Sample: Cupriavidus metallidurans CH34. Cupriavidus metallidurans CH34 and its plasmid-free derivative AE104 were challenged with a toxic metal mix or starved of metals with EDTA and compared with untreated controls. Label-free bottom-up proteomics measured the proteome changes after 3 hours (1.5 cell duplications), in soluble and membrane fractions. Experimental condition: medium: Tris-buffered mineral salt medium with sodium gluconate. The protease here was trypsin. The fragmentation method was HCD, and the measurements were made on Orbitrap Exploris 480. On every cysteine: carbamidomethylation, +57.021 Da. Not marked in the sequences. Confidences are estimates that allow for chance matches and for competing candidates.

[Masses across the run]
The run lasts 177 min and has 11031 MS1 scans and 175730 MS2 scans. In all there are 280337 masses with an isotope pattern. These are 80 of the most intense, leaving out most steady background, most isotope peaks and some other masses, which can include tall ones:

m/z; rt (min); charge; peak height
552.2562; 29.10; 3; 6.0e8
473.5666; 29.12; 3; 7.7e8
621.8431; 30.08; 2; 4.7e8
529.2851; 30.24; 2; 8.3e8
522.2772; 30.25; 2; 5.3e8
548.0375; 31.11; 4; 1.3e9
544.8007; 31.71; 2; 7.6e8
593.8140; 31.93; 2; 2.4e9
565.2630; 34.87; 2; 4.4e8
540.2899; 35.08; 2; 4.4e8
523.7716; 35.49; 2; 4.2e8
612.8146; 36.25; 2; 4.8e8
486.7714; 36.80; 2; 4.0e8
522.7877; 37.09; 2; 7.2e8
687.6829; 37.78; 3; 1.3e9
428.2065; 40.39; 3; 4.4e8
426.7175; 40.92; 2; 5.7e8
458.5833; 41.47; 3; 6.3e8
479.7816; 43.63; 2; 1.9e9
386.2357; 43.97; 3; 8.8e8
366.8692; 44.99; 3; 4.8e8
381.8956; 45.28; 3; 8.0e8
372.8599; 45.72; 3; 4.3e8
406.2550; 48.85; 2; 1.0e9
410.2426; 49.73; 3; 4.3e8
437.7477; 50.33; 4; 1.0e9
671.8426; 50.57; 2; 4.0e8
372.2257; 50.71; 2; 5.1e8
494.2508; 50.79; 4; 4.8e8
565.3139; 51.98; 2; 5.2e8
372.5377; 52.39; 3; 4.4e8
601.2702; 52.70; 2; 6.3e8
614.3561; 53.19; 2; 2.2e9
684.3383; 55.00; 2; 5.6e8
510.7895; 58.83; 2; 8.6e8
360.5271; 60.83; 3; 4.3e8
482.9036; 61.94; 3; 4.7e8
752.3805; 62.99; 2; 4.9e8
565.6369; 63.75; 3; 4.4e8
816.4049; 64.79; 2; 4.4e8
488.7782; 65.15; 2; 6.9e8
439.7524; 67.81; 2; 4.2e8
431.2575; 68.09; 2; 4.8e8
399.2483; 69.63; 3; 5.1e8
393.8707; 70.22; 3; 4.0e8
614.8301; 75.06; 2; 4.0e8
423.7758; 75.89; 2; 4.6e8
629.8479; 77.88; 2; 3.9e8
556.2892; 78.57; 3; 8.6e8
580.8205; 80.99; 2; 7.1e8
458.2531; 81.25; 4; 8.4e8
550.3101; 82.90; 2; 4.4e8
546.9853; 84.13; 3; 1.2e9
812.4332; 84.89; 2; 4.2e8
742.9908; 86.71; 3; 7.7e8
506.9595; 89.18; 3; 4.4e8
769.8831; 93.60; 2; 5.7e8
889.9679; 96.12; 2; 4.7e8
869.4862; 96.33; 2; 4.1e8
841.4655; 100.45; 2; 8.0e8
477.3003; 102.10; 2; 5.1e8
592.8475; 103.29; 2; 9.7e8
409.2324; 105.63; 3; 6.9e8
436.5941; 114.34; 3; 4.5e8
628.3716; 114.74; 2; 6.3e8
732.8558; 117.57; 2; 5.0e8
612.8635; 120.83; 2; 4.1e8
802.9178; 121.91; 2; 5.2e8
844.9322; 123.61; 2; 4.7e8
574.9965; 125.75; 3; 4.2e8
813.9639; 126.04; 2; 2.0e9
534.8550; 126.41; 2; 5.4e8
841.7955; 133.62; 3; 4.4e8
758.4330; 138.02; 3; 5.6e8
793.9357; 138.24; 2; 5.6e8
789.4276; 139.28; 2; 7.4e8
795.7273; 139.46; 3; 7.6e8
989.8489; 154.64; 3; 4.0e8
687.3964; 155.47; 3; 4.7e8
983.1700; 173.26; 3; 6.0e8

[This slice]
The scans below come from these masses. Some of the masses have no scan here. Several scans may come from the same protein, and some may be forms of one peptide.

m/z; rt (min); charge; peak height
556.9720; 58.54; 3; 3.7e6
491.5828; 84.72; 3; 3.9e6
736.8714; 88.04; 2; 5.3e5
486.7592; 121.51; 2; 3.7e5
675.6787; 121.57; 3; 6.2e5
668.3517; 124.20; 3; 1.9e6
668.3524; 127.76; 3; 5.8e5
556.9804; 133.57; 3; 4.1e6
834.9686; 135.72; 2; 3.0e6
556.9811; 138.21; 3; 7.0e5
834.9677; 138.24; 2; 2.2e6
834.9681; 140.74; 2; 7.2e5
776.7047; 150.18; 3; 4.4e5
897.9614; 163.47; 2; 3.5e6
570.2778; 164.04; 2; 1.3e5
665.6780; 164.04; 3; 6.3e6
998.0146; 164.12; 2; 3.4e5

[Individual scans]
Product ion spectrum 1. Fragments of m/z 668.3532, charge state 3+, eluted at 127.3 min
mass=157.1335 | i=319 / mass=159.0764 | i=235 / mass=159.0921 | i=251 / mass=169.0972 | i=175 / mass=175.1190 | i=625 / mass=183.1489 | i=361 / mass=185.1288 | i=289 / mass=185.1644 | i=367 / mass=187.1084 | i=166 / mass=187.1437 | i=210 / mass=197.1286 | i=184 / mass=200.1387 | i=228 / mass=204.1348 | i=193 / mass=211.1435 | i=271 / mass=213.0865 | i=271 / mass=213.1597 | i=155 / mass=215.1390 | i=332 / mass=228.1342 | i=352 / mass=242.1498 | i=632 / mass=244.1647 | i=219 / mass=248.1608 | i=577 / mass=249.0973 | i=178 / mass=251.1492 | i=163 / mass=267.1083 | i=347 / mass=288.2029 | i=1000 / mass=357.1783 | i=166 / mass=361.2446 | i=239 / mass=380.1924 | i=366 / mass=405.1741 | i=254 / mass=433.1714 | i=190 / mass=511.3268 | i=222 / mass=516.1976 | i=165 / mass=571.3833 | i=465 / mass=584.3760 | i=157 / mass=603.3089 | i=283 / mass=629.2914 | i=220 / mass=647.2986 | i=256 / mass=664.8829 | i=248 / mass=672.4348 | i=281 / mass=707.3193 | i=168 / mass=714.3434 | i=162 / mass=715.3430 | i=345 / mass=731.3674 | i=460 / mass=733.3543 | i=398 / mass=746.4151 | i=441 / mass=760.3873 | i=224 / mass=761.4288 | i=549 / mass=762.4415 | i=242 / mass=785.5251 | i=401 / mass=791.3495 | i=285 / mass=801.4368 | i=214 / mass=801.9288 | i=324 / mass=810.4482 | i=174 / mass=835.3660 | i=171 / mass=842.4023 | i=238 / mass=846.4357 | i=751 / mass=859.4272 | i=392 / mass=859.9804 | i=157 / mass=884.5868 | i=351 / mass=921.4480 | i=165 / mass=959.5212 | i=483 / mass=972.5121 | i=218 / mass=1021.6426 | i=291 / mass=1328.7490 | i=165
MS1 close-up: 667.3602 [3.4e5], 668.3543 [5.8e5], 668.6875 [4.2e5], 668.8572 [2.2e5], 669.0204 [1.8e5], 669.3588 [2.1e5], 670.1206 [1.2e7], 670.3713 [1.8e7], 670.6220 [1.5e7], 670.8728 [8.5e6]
Peaks accounted for: 175.1190 y1, 288.2029 y2, 603.3089 y5, 731.3674 y6, 859.4272 y7, 972.5121 y8, 185.1288 b2, 242.1498 b3, 746.4151 b7, 714.3434 y6-NH3, 357.1783 y6-H2O++, 842.4023 y7-NH3, 157.1335 a2, 228.1342 int AGV
Best candidate: LAGVEIYEGVLQQEADIR, 0.99

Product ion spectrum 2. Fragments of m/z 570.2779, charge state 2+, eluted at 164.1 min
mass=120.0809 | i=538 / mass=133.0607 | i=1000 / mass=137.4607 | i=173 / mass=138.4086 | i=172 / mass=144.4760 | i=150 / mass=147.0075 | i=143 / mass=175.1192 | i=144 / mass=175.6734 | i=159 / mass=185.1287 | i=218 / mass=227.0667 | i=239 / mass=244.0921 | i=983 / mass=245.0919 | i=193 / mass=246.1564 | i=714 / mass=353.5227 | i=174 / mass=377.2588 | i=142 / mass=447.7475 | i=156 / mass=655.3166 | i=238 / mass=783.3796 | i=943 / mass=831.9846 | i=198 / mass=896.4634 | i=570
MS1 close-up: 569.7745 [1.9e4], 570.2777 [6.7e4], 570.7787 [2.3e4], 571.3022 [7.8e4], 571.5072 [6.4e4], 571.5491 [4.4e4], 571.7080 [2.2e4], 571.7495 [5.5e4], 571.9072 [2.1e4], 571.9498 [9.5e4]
Peaks accounted for: 175.1192 y1, 246.1564 y2, 655.3166 y5, 783.3796 y7, 896.4634 y8, 244.0921 b2, 227.0667 b2-NH3, 120.0809 F immonium
Best candidate: DQLGAFFDAR, 0.99

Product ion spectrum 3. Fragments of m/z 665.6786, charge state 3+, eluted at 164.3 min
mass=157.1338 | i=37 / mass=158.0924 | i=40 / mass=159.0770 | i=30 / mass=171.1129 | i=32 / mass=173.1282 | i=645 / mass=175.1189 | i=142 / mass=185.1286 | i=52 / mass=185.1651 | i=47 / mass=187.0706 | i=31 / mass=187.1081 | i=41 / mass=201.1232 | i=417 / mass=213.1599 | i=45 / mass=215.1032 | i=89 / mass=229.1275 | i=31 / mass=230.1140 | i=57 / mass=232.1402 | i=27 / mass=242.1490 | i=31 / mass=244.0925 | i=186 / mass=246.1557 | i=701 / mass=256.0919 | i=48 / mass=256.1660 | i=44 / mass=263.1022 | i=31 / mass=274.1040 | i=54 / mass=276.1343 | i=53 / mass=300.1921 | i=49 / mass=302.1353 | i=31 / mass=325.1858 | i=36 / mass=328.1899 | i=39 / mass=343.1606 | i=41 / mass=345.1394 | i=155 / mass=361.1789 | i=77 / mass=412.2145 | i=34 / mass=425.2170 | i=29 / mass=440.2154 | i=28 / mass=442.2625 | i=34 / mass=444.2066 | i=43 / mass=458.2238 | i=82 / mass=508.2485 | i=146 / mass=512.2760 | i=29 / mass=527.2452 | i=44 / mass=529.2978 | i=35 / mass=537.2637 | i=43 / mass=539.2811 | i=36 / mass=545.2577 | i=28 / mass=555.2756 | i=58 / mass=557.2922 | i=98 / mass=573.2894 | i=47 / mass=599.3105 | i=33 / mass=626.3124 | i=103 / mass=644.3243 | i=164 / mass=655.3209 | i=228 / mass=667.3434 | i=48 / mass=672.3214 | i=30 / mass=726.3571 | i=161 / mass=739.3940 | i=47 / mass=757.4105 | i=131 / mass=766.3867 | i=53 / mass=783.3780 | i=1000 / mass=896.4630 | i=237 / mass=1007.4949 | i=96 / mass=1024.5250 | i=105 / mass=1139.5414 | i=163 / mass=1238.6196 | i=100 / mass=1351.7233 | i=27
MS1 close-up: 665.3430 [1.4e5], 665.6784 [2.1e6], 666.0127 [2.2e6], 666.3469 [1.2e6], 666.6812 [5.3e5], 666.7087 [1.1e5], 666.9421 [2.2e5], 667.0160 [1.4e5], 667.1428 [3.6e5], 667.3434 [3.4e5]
Against scan 2, this peptide measures about 855.47 Da heavier. The two peak together, so the shorter may have broken off the longer in the ion source. Recurring here: scan 2's y1, y2, y5, y7 and y8.
Peaks accounted for: 175.1189 y1, 246.1557 y2, 361.1789 y3, 508.2485 y4, 655.3209 y5, 726.3571 y6, 783.3780 y7, 896.4630 y8, 1024.5250 y9, 1139.5414 y10, 1238.6196 y11, 201.1232 b2, 300.1921 b3, 573.2894 b6, 644.3243 b7, 757.4105 b8, 158.0924 y1-NH3, 229.1275 y2-NH3, 1007.4949 y9-NH3, 667.3434 y12-H2O++, 555.2756 b6-H2O, 626.3124 b7-H2O, 739.3940 b8-H2O, 173.1282 a2, 157.1338 int AL-CO, 159.0770 int SA, 171.1129 int LG, 185.1286 int AL, 185.1651 int LV-CO, 187.0706 int DA, 187.1081 int VD-CO, 213.1599 int LV, 215.1032 int VD, 230.1140 int SAA, 242.1490 int QL, 244.0925 int DQ, 256.0919 int DSA-H2O, 256.1660 int AAL, 263.1022 int FD, 274.1040 int DSA, 276.1343 int GAF, 302.1353 int VDS, 343.1606 int VDQ, 345.1394 int DSAA
Best candidate: SLVDSAALVDQLGAFFDAR, 0.99

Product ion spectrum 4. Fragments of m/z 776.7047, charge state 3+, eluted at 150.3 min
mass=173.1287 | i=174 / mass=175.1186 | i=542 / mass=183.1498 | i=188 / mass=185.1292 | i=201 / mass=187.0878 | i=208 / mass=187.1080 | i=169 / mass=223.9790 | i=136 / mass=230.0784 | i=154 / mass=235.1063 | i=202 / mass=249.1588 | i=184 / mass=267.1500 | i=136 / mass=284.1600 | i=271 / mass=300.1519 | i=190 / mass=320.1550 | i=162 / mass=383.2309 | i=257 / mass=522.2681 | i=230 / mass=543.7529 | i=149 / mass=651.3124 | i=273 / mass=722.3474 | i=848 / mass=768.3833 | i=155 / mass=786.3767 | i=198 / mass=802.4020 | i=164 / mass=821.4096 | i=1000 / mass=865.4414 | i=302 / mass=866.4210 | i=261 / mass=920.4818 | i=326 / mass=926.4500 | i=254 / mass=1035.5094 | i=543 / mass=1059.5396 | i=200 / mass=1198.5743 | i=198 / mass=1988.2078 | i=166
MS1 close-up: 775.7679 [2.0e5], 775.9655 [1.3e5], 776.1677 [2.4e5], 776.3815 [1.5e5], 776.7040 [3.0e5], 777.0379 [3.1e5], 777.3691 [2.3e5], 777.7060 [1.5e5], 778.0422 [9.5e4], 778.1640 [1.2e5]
Peaks accounted for: 175.1186 y1, 522.2681 y4, 651.3124 y5, 722.3474 y6, 821.4096 y7, 920.4818 y8, 1035.5094 y9, 1198.5743 y10, 284.1600 b3, 383.2309 b4, 786.3767 b9, 926.4500 b11-H2O
Best candidate: SPVVMSGAGSAWYDVVAEEFAR, 0.99

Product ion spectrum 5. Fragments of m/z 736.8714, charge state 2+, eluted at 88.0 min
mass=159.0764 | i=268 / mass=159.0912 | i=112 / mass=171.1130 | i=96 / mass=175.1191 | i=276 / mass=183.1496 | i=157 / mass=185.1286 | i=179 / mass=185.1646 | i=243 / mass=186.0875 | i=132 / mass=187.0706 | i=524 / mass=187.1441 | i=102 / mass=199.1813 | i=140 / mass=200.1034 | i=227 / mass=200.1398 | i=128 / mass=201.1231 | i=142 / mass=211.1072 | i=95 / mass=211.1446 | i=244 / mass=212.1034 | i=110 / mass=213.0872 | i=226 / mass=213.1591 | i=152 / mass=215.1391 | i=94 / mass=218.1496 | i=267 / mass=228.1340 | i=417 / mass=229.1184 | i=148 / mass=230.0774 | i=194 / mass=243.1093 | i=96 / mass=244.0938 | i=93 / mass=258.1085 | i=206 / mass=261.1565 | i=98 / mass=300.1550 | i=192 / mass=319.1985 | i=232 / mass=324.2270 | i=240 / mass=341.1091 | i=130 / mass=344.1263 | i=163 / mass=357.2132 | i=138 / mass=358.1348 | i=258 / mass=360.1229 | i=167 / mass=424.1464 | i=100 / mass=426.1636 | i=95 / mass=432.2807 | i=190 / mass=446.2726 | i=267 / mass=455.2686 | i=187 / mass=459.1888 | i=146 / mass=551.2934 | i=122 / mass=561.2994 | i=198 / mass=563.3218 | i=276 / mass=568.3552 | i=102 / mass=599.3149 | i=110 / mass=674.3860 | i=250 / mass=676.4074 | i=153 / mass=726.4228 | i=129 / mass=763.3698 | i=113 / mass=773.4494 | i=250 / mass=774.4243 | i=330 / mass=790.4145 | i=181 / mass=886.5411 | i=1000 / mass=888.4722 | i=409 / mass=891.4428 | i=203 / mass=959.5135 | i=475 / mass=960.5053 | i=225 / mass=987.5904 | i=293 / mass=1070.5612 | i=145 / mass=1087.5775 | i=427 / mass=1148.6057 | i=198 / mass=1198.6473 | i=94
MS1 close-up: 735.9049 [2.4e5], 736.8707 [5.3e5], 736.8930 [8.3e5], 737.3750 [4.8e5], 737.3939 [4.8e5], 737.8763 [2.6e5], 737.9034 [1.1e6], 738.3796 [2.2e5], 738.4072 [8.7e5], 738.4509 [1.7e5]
Peaks accounted for: 175.1191 y1, 446.2726 y4, 561.2994 y5, 674.3860 y6, 773.4494 y7, 888.4722 y8, 959.5135 y9, 1087.5775 y10, 187.0706 b2, 258.1085 b3, 1070.5612 y10-NH3, 599.3149 y11-H2O++, 159.0764 a2, 300.1550 int LDA
Best candidate: DAAQQADVLDALSR, 0.99
Further peaks fit a co-eluting peptide: GANDQTPIIMLTAK (2+), giving 218.1496 y2, 243.1093 b3, 319.1985 y3, 358.1348 b4, 432.2807 y4, 563.3218 y5, 676.4074 y6, 886.5411 y8, 987.5904 y9

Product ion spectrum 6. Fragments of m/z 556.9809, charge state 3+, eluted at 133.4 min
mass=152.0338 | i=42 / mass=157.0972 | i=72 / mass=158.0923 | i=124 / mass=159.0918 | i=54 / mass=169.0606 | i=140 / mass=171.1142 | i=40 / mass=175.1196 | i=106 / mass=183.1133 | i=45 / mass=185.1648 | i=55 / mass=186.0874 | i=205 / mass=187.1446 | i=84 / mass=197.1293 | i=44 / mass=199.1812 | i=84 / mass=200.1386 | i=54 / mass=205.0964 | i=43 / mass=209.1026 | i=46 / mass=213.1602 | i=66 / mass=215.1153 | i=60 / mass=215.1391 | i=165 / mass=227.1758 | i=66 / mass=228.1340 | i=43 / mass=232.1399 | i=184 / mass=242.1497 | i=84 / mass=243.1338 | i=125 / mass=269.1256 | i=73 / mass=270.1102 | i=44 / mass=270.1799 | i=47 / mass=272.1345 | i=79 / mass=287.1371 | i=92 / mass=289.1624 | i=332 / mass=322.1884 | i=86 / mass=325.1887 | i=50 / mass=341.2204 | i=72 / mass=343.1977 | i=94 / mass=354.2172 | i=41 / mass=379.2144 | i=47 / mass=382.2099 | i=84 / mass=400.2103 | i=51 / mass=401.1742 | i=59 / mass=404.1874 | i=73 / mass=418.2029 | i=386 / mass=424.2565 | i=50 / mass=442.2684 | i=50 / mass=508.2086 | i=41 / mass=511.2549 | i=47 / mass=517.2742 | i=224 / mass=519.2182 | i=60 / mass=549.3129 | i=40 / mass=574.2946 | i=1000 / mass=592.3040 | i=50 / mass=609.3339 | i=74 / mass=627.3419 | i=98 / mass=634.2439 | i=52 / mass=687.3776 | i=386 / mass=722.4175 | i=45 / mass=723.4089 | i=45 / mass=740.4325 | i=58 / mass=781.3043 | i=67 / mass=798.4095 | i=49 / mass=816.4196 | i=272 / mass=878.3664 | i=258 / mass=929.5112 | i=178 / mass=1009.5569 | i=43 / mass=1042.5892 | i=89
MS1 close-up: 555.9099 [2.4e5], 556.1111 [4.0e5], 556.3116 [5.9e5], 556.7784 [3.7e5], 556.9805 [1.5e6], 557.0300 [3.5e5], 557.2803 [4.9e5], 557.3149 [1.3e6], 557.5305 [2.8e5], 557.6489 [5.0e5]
Peaks accounted for: 175.1196 y1, 232.1399 y2, 289.1624 y3, 418.2029 y4, 517.2742 y5, 574.2946 y6, 687.3776 y7, 816.4196 y8, 929.5112 y9, 1042.5892 y10, 186.0874 b2, 287.1371 b3, 627.3419 b6, 740.4325 b7, 215.1153 y2-NH3, 272.1345 y3-NH3, 401.1742 y4-NH3, 798.4095 y8-H2O, 169.0606 b2-NH3, 269.1256 b3-H2O, 270.1102 b3-NH3, 382.2099 b4-H2O, 511.2549 b5-NH3, 609.3339 b6-H2O, 722.4175 b7-H2O, 723.4089 b7-NH3, 158.0923 a2, 157.0972 int GV, 171.1142 int LG, 185.1648 int VL-CO, 187.1446 int TL-CO, 197.1293 int TL-H2O, 199.1812 int LL-CO, 200.1386 int QV-CO, 213.1602 int VL, 215.1391 int TL, 227.1758 int LL, 228.1340 int QV, 242.1497 int LQ, 243.1338 int LE, 270.1799 int LGV, 325.1887 int QTL-H2O, 341.2204 int LQV, 343.1977 int QTL, 442.2684 int TLQV
Best candidate: GQTLQVLLELGVEGGR, 0.99

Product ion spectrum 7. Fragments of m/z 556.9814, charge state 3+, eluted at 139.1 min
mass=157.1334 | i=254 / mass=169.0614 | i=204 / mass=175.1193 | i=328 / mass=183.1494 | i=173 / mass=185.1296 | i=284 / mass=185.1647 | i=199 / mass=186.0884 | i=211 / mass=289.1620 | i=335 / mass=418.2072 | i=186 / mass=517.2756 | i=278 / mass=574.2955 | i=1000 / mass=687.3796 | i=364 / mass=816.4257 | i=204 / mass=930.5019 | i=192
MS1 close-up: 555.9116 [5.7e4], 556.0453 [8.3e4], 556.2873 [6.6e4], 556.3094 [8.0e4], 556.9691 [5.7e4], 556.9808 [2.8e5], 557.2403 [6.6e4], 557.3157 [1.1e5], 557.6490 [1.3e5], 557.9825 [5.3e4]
The same precursor as scan 6, but 6 min later. Shared peaks include that scan's b2, y1, y3, y4, y5, y6, y7 and y8.
Peaks accounted for: 175.1193 y1, 289.1620 y3, 418.2072 y4, 517.2756 y5, 574.2955 y6, 687.3796 y7, 816.4257 y8, 186.0884 b2, 169.0614 b2-NH3
Best candidate: GQTLQVLLELGVEGGR, 0.99

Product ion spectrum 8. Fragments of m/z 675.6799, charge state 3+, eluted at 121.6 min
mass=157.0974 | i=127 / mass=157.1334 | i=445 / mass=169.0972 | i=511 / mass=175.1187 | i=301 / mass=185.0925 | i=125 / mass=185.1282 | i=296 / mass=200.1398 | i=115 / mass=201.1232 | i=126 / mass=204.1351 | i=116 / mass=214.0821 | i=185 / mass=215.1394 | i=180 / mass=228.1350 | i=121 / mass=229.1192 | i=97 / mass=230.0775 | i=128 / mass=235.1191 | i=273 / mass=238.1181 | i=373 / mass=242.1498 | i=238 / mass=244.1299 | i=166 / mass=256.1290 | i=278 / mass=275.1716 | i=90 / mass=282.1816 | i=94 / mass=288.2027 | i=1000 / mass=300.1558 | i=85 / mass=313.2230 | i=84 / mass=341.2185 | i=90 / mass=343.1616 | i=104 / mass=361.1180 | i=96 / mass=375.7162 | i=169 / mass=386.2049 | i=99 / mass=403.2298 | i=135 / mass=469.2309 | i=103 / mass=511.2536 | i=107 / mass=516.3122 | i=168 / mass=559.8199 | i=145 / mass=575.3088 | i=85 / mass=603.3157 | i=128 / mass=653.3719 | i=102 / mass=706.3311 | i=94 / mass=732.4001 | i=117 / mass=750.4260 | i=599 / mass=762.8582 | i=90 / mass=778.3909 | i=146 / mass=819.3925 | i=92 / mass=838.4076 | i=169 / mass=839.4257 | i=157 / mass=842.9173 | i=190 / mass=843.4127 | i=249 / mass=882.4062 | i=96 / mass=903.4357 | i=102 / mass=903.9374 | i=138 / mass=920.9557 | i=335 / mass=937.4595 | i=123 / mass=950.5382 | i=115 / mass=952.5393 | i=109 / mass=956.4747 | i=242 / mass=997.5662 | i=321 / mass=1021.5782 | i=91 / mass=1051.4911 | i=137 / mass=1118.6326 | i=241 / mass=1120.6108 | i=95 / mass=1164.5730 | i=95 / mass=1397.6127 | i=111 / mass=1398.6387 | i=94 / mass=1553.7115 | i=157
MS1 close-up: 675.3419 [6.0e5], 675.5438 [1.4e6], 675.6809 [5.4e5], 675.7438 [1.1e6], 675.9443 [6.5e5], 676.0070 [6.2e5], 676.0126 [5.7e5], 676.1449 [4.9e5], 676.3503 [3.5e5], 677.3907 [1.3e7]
Compared with scan 1, the neutral mass is about 21.98 Da heavier. The peaks in common include that scan's b2, b3, y1, y2 and y5.
Peaks accounted for: 175.1187 y1, 288.2027 y2, 403.2298 y3, 603.3157 y5, 778.3909 y13++, 842.9173 y14++, 920.9557 y16++, 956.4747 y17++, 185.1282 b2, 242.1498 b3, 341.2185 b4, 386.2049 y3-NH3, 157.1334 a2, 313.2230 a4, 228.1350 int AGV, 300.1558 int ADI, 843.4127 y14++ 13C
Best candidate: LAGVEIYEGVLQQEADIR with a sodium ion in place of a proton (+21.982 Da) (unlocalised), 0.90

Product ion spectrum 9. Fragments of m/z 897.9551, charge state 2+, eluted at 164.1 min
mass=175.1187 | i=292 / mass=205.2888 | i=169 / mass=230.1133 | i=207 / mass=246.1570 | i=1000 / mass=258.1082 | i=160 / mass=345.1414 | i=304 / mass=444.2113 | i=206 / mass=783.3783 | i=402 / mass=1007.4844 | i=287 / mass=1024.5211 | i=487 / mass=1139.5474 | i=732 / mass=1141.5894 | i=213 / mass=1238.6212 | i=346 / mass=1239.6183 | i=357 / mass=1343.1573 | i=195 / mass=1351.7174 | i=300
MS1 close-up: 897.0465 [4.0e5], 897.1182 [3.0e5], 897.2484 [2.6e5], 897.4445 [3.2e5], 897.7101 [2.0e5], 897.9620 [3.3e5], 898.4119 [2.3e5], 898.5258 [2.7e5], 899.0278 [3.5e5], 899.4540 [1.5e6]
Compared with scan 3, the neutral mass is about 200.12 Da lighter. Recurring here: scan 3's y1, y2, y7, y9, y10 and y11. Shifted by that mass: scan 3's b7 to 444.2113 (b5 here).
Peaks accounted for: 175.1187 y1, 246.1570 y2, 783.3783 y7, 1024.5211 y9, 1139.5474 y10, 1238.6212 y11, 1351.7174 y12, 444.2113 b5, 1007.4844 y9-NH3, 230.1133 int SAA, 345.1414 int DSAA, 1239.6183 y11 13C
Best candidate: VDSAALVDQLGAFFDAR, 0.90

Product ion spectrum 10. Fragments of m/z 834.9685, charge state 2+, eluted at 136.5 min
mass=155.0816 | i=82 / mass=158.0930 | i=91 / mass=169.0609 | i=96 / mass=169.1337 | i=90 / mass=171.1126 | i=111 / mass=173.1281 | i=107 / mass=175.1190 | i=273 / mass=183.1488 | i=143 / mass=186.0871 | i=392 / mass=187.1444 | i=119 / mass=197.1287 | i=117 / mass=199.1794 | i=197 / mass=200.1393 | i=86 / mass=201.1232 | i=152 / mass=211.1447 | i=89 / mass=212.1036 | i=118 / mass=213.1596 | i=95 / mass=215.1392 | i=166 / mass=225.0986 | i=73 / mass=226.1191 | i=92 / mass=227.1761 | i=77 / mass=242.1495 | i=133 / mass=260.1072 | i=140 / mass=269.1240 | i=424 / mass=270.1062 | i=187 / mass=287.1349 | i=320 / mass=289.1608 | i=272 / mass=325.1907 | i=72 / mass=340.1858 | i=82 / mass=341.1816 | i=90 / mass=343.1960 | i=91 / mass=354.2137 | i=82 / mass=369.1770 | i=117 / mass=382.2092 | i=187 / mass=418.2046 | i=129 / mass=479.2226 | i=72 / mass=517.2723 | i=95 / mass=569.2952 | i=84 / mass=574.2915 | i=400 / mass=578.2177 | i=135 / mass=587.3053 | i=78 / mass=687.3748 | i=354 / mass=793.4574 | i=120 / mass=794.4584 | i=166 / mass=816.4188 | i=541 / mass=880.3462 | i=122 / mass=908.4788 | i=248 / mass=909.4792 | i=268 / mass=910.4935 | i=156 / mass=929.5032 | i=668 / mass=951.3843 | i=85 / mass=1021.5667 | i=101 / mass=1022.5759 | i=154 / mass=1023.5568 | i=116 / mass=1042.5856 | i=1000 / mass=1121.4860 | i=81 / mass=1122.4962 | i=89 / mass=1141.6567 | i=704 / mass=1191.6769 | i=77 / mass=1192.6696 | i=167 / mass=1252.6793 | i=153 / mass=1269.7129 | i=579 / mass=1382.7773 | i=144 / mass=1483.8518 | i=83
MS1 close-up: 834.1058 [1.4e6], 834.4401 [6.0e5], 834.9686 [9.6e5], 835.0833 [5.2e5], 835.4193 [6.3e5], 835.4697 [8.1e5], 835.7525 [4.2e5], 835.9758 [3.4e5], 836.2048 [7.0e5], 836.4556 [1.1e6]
Same neutral mass as scan 7, at another charge, but 3 min earlier. Recurring here: scan 7's b2, y1, y3, y4, y5, y6, y7 and y8.
Peaks accounted for: 175.1190 y1, 289.1608 y3, 418.2046 y4, 517.2723 y5, 574.2915 y6, 687.3748 y7, 816.4188 y8, 929.5032 y9, 1042.5856 y10, 1141.6567 y11, 1269.7129 y12, 1483.8518 y14, 186.0871 b2, 287.1349 b3, 1252.6793 y12-NH3, 169.0609 b2-NH3, 269.1240 b3-H2O, 270.1062 b3-NH3, 382.2092 b4-H2O, 158.0930 a2, 171.1126 int LG, 187.1444 int TL-CO, 197.1287 int TL-H2O, 199.1794 int LL-CO, 213.1596 int VL, 215.1392 int TL, 227.1761 int LL, 242.1495 int LQ, 343.1960 int QTL
Best candidate: GQTLQVLLELGVEGGR, 0.99

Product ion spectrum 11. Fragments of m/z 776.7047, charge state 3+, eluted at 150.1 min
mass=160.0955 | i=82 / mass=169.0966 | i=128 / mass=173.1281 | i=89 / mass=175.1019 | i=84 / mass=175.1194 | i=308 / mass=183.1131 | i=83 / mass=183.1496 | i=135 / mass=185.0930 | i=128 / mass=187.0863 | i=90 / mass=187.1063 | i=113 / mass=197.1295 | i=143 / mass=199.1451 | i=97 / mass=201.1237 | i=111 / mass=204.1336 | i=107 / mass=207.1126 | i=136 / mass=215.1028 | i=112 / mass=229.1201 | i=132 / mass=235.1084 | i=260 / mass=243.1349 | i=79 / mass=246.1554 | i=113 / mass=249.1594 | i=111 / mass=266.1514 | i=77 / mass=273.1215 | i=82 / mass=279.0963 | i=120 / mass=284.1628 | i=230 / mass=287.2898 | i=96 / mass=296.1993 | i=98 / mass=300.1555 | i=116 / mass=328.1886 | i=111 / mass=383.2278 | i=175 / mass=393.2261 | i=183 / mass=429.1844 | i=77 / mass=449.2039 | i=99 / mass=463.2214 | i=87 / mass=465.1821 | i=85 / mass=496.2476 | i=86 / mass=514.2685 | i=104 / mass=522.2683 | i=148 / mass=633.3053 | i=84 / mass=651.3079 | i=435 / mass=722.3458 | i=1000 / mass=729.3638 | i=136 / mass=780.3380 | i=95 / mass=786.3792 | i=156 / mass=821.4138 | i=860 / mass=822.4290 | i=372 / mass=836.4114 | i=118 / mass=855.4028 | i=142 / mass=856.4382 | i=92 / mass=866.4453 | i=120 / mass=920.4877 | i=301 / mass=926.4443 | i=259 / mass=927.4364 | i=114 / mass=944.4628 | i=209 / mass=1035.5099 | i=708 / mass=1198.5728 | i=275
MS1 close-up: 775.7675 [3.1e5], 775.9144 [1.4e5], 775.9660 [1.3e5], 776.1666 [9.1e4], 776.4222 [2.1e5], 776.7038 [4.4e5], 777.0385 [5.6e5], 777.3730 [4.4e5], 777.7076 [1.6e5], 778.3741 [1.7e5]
The same precursor as scan 4 and at about the same time. Recurring here: that scan's y1, y4, y5, y6, y7, y8, y9 and y10.
Peaks accounted for: 175.1194 y1, 246.1554 y2, 393.2261 y3, 522.2683 y4, 651.3079 y5, 722.3458 y6, 821.4138 y7, 920.4877 y8, 1035.5099 y9, 1198.5728 y10, 185.0930 b2, 284.1628 b3, 383.2278 b4, 514.2685 b5, 729.3638 b8, 786.3792 b9, 944.4628 b11, 633.3053 y5-H2O, 266.1514 b3-H2O, 855.4028 b10-H2O, 926.4443 b11-H2O, 187.1063 int DV-CO, 197.1295 int PV, 199.1451 int VV, 215.1028 int DV, 273.1215 int SGAG, 279.0963 int YD, 296.1993 int PVV, 300.1555 int VAE
Best candidate: SPVVMSGAGSAWYDVVAEEFAR, 0.99

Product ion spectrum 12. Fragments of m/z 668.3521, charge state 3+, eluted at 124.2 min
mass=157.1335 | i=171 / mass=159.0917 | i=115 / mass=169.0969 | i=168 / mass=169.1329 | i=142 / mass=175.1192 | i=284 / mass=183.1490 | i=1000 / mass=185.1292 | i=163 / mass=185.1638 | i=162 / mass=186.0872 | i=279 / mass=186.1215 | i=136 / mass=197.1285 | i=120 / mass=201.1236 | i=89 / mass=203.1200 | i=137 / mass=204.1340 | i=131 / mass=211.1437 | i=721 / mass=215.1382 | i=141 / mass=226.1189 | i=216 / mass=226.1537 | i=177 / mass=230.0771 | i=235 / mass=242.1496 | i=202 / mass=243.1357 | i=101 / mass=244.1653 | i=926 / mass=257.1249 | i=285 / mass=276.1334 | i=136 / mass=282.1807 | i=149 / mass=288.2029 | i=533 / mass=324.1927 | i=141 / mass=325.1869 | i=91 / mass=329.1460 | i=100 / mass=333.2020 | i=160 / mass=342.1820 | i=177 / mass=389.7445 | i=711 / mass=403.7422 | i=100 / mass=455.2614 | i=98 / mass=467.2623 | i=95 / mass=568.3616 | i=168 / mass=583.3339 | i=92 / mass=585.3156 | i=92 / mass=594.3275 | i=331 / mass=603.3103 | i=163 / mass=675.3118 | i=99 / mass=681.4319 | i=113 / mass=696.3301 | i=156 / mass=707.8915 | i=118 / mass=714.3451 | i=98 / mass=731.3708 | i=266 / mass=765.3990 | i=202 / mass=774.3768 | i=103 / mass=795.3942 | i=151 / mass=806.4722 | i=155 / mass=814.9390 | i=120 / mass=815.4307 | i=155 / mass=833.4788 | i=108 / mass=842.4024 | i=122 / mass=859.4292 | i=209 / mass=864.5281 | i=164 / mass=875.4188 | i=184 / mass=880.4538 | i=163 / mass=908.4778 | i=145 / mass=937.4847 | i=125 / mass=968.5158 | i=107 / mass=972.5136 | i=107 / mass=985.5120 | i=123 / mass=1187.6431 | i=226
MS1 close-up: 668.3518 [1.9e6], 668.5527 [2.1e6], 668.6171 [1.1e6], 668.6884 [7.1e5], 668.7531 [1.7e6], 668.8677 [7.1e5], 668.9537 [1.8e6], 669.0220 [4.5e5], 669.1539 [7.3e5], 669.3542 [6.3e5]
The same precursor as scan 1, but 3 min earlier. Shared peaks include scan 1's b2, b3, y1, y2, y5, y6, y7 and y8.
Peaks accounted for: 175.1192 y1, 288.2029 y2, 603.3103 y5, 731.3708 y6, 859.4292 y7, 972.5136 y8, 185.1292 b2, 242.1496 b3, 714.3451 y6-NH3, 842.4024 y7-NH3, 157.1335 a2
Best candidate: LAGVEIYEGVLQQEADIR, 0.99

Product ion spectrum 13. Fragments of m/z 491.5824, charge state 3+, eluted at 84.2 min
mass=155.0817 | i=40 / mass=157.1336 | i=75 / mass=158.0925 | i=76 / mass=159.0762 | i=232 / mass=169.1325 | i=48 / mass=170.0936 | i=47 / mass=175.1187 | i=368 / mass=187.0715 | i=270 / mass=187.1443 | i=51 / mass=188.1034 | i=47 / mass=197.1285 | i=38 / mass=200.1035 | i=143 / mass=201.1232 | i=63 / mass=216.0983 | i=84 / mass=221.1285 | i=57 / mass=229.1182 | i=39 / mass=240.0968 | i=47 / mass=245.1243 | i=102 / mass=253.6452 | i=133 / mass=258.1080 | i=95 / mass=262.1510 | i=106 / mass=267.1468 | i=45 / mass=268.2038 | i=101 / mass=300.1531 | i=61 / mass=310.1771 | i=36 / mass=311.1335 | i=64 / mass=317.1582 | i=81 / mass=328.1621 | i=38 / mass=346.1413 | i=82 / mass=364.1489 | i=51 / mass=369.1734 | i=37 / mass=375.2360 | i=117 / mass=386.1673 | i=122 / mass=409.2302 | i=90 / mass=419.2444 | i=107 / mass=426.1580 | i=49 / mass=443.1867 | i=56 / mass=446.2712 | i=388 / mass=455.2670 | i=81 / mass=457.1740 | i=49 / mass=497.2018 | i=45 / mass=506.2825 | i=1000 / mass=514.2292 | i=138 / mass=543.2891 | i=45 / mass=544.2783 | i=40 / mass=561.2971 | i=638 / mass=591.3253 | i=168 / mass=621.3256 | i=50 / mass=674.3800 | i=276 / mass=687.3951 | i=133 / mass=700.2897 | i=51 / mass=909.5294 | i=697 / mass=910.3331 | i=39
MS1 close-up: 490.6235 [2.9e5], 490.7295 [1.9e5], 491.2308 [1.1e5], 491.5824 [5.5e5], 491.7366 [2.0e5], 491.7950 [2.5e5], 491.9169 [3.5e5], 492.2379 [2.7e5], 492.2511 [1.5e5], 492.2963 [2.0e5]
The same neutral mass as scan 5, in a different charge state, but 4 min earlier. The peaks in common include that scan's b2, b3, y1, y4, y5 and y6.
Peaks accounted for: 175.1187 y1, 262.1510 y2, 375.2360 y3, 446.2712 y4, 561.2971 y5, 674.3800 y6, 187.0715 b2, 258.1080 b3, 386.1673 b4, 514.2292 b5, 700.2897 b7, 158.0925 y1-NH3, 245.1243 y2-NH3, 543.2891 y5-H2O, 544.2783 y5-NH3, 240.0968 b3-H2O, 497.2018 b5-NH3, 159.0762 a2, 200.1035 int AQ, 201.1232 int LS, 229.1182 int LD, 300.1531 int LDA, 328.1621 int AQQ, 443.1867 int QQAD
Best candidate: DAAQQADVLDALSR, 0.99

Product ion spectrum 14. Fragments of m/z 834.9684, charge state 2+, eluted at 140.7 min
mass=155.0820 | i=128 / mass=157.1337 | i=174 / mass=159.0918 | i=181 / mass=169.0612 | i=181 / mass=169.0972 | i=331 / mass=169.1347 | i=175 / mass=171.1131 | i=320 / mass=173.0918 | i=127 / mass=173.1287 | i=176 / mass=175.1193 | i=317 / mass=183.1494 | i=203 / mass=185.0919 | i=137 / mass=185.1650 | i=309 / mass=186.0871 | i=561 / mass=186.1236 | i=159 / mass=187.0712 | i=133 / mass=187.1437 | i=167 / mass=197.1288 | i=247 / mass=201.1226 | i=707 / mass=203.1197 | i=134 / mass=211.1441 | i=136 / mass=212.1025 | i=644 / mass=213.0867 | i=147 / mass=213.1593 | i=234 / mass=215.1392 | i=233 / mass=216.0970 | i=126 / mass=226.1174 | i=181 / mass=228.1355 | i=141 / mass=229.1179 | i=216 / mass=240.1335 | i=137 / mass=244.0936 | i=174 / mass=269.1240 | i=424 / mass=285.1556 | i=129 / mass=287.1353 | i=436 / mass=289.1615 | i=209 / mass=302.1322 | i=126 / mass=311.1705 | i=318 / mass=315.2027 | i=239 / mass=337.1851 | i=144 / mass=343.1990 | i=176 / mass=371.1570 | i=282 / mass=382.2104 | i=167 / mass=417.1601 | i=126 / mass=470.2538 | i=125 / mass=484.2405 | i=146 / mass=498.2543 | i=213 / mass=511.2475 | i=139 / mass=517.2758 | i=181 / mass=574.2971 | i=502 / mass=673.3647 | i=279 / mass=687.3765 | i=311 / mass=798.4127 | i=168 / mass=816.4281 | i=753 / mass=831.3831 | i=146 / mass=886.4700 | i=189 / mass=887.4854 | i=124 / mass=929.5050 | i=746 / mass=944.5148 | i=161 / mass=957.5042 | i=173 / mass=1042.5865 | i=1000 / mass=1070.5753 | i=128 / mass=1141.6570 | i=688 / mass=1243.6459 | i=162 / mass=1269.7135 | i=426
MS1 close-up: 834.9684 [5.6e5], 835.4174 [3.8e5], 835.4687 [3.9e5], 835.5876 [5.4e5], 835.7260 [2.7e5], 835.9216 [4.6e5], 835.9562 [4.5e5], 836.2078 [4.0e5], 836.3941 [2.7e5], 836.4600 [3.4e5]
The same neutral mass as scan 7, at another charge, but 2 min later. Recurring here: that scan's b2, y1, y3, y5, y6, y7 and y8.
Peaks accounted for: 175.1193 y1, 289.1615 y3, 517.2758 y5, 574.2971 y6, 687.3765 y7, 816.4281 y8, 929.5050 y9, 1042.5865 y10, 1141.6570 y11, 1269.7135 y12, 186.0871 b2, 287.1353 b3, 798.4127 y8-H2O, 169.0612 b2-NH3, 269.1240 b3-H2O, 382.2104 b4-H2O, 511.2475 b5-NH3, 171.1131 int LG, 185.1650 int VL-CO, 187.0712 int EG, 187.1437 int TL-CO, 197.1288 int TL-H2O, 201.1226 int VE-CO, 213.1593 int VL, 215.1392 int TL, 228.1355 int QV, 229.1179 int VE, 244.0936 int EGG, 343.1990 int QTL
Best candidate: GQTLQVLLELGVEGGR, 0.99

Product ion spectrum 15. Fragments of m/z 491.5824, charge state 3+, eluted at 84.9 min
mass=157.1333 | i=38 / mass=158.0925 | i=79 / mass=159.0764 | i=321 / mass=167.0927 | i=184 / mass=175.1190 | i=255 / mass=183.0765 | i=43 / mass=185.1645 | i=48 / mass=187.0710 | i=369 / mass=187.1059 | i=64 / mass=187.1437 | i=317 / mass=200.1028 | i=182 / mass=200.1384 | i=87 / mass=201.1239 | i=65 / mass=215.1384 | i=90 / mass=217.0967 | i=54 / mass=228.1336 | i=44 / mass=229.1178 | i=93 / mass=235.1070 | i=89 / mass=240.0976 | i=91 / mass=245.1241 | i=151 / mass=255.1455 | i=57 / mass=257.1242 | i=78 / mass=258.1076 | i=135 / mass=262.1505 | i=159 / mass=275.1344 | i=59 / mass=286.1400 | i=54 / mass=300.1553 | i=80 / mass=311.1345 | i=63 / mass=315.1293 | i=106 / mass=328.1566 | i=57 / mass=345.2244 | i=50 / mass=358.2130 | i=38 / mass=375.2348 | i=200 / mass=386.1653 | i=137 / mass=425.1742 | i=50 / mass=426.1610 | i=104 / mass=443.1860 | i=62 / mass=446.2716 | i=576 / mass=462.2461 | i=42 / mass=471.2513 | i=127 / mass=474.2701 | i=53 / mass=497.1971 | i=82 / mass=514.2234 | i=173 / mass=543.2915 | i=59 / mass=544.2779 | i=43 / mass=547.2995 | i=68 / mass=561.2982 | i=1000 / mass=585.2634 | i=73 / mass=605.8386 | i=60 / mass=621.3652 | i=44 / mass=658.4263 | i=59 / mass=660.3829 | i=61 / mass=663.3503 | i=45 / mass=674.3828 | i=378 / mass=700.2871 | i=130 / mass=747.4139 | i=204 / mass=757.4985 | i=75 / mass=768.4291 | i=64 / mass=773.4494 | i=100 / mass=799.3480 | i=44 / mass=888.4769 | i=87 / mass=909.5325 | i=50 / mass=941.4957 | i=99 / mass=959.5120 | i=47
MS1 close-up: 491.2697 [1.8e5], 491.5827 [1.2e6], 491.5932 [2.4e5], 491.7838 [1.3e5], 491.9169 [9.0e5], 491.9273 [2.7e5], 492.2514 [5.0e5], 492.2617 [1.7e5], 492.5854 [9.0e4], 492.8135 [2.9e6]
The same precursor as scan 13. The peaks in common include scan 13's b5, b7, y1, y2, y3, y4, y5 and y6.
Peaks accounted for: 175.1190 y1, 262.1505 y2, 375.2348 y3, 446.2716 y4, 561.2982 y5, 674.3828 y6, 773.4494 y7, 888.4769 y8, 959.5120 y9, 187.0710 b2, 258.1076 b3, 386.1653 b4, 514.2234 b5, 585.2634 b6, 700.2871 b7, 158.0925 y1-NH3, 245.1241 y2-NH3, 543.2915 y5-H2O, 941.4957 y9-H2O, 471.2513 y9-H2O++, 240.0976 b3-H2O, 497.1971 b5-NH3, 159.0764 a2, 200.1028 int AQ, 201.1239 int LS, 229.1178 int LD, 257.1242 int QQ, 286.1400 int ADV, 300.1553 int LDA, 315.1293 int QAD, 443.1860 int QQAD
Best candidate: DAAQQADVLDALSR, 0.99

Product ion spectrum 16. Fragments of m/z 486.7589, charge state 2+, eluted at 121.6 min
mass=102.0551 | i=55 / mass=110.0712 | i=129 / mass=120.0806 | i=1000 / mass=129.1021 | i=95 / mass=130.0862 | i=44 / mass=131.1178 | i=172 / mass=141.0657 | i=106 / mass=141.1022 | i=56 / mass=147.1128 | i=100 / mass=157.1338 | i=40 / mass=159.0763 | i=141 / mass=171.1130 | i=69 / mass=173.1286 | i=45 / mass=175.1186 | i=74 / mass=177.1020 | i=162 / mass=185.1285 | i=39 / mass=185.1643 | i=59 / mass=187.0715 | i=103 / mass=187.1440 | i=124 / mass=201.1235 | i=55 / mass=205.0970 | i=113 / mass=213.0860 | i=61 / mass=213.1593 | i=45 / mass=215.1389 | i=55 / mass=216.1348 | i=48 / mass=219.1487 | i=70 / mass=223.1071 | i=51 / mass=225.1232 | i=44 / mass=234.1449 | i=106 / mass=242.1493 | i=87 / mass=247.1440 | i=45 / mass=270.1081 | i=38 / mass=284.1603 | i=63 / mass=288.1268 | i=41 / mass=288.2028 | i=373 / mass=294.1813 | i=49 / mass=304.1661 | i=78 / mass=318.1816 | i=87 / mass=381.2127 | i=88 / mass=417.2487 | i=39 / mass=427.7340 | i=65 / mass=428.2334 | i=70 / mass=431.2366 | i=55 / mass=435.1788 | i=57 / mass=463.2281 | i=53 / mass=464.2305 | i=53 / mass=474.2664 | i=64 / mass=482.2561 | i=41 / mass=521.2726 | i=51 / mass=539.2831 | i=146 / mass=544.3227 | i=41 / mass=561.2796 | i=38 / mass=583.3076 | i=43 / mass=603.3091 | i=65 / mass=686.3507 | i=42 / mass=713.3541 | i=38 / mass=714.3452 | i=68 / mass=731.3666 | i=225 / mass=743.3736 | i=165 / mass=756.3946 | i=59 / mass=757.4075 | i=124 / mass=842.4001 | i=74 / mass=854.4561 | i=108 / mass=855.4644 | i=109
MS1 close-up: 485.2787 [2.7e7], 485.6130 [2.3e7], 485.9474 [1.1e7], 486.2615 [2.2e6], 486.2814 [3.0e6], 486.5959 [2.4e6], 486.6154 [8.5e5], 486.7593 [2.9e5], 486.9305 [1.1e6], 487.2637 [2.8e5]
Relative to scan 12, the neutral mass is about 1030.53 Da lighter. Shared peaks include that scan's y1, y2, y5 and y6.
Peaks accounted for: 175.1186 y1, 288.2028 y2, 474.2664 y4, 603.3091 y5, 731.3666 y6, 242.1493 b2, 713.3541 y6-H2O, 714.3452 y6-NH3, 842.4001 y7-NH3, 225.1232 b2-NH3, 102.0551 E immonium
Best candidate: LQQEADIR, 0.99

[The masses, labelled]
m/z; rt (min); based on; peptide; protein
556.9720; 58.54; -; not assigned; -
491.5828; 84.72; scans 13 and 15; DAAQQADVLDALSR; Enzyme (Q1LDZ4)
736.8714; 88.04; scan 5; DAAQQADVLDALSR; Enzyme (Q1LDZ4)
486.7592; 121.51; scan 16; LQQEADIR; Enzyme (Q1LDZ4)
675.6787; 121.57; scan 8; LAGVEIYEGVLQQEADIR with a sodium ion in place of a proton (+21.982 Da); the site is not settled; Enzyme (Q1LDZ4)
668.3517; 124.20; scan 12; LAGVEIYEGVLQQEADIR; Enzyme (Q1LDZ4)
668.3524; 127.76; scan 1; LAGVEIYEGVLQQEADIR; Enzyme (Q1LDZ4)
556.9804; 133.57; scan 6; GQTLQVLLELGVEGGR; Enzyme (Q1LDZ4)
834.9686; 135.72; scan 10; GQTLQVLLELGVEGGR; Enzyme (Q1LDZ4)
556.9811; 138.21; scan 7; GQTLQVLLELGVEGGR; Enzyme (Q1LDZ4)
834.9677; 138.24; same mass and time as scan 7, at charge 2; GQTLQVLLELGVEGGR; Enzyme (Q1LDZ4)
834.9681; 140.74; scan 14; GQTLQVLLELGVEGGR; Enzyme (Q1LDZ4)
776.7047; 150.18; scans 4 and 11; SPVVMSGAGSAWYDVVAEEFAR; Enzyme (Q1LDZ4)
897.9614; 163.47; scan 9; VDSAALVDQLGAFFDAR; Enzyme (Q1LDZ4)
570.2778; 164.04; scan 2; DQLGAFFDAR; Enzyme (Q1LDZ4)
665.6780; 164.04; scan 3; SLVDSAALVDQLGAFFDAR; Enzyme (Q1LDZ4)
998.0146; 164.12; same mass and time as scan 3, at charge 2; SLVDSAALVDQLGAFFDAR; Enzyme (Q1LDZ4)

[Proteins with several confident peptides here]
- Scans 1, 2, 3, 4, 5, 6, 7, 8, 9, 10, 11, 12, 13, 14, 15 and 16: 8 peptides of Enzyme (Rmet_4770, Q1LDZ4). These scans cover residues 144-178, 183-196, 203-220 and 242-263 of its 423 residues.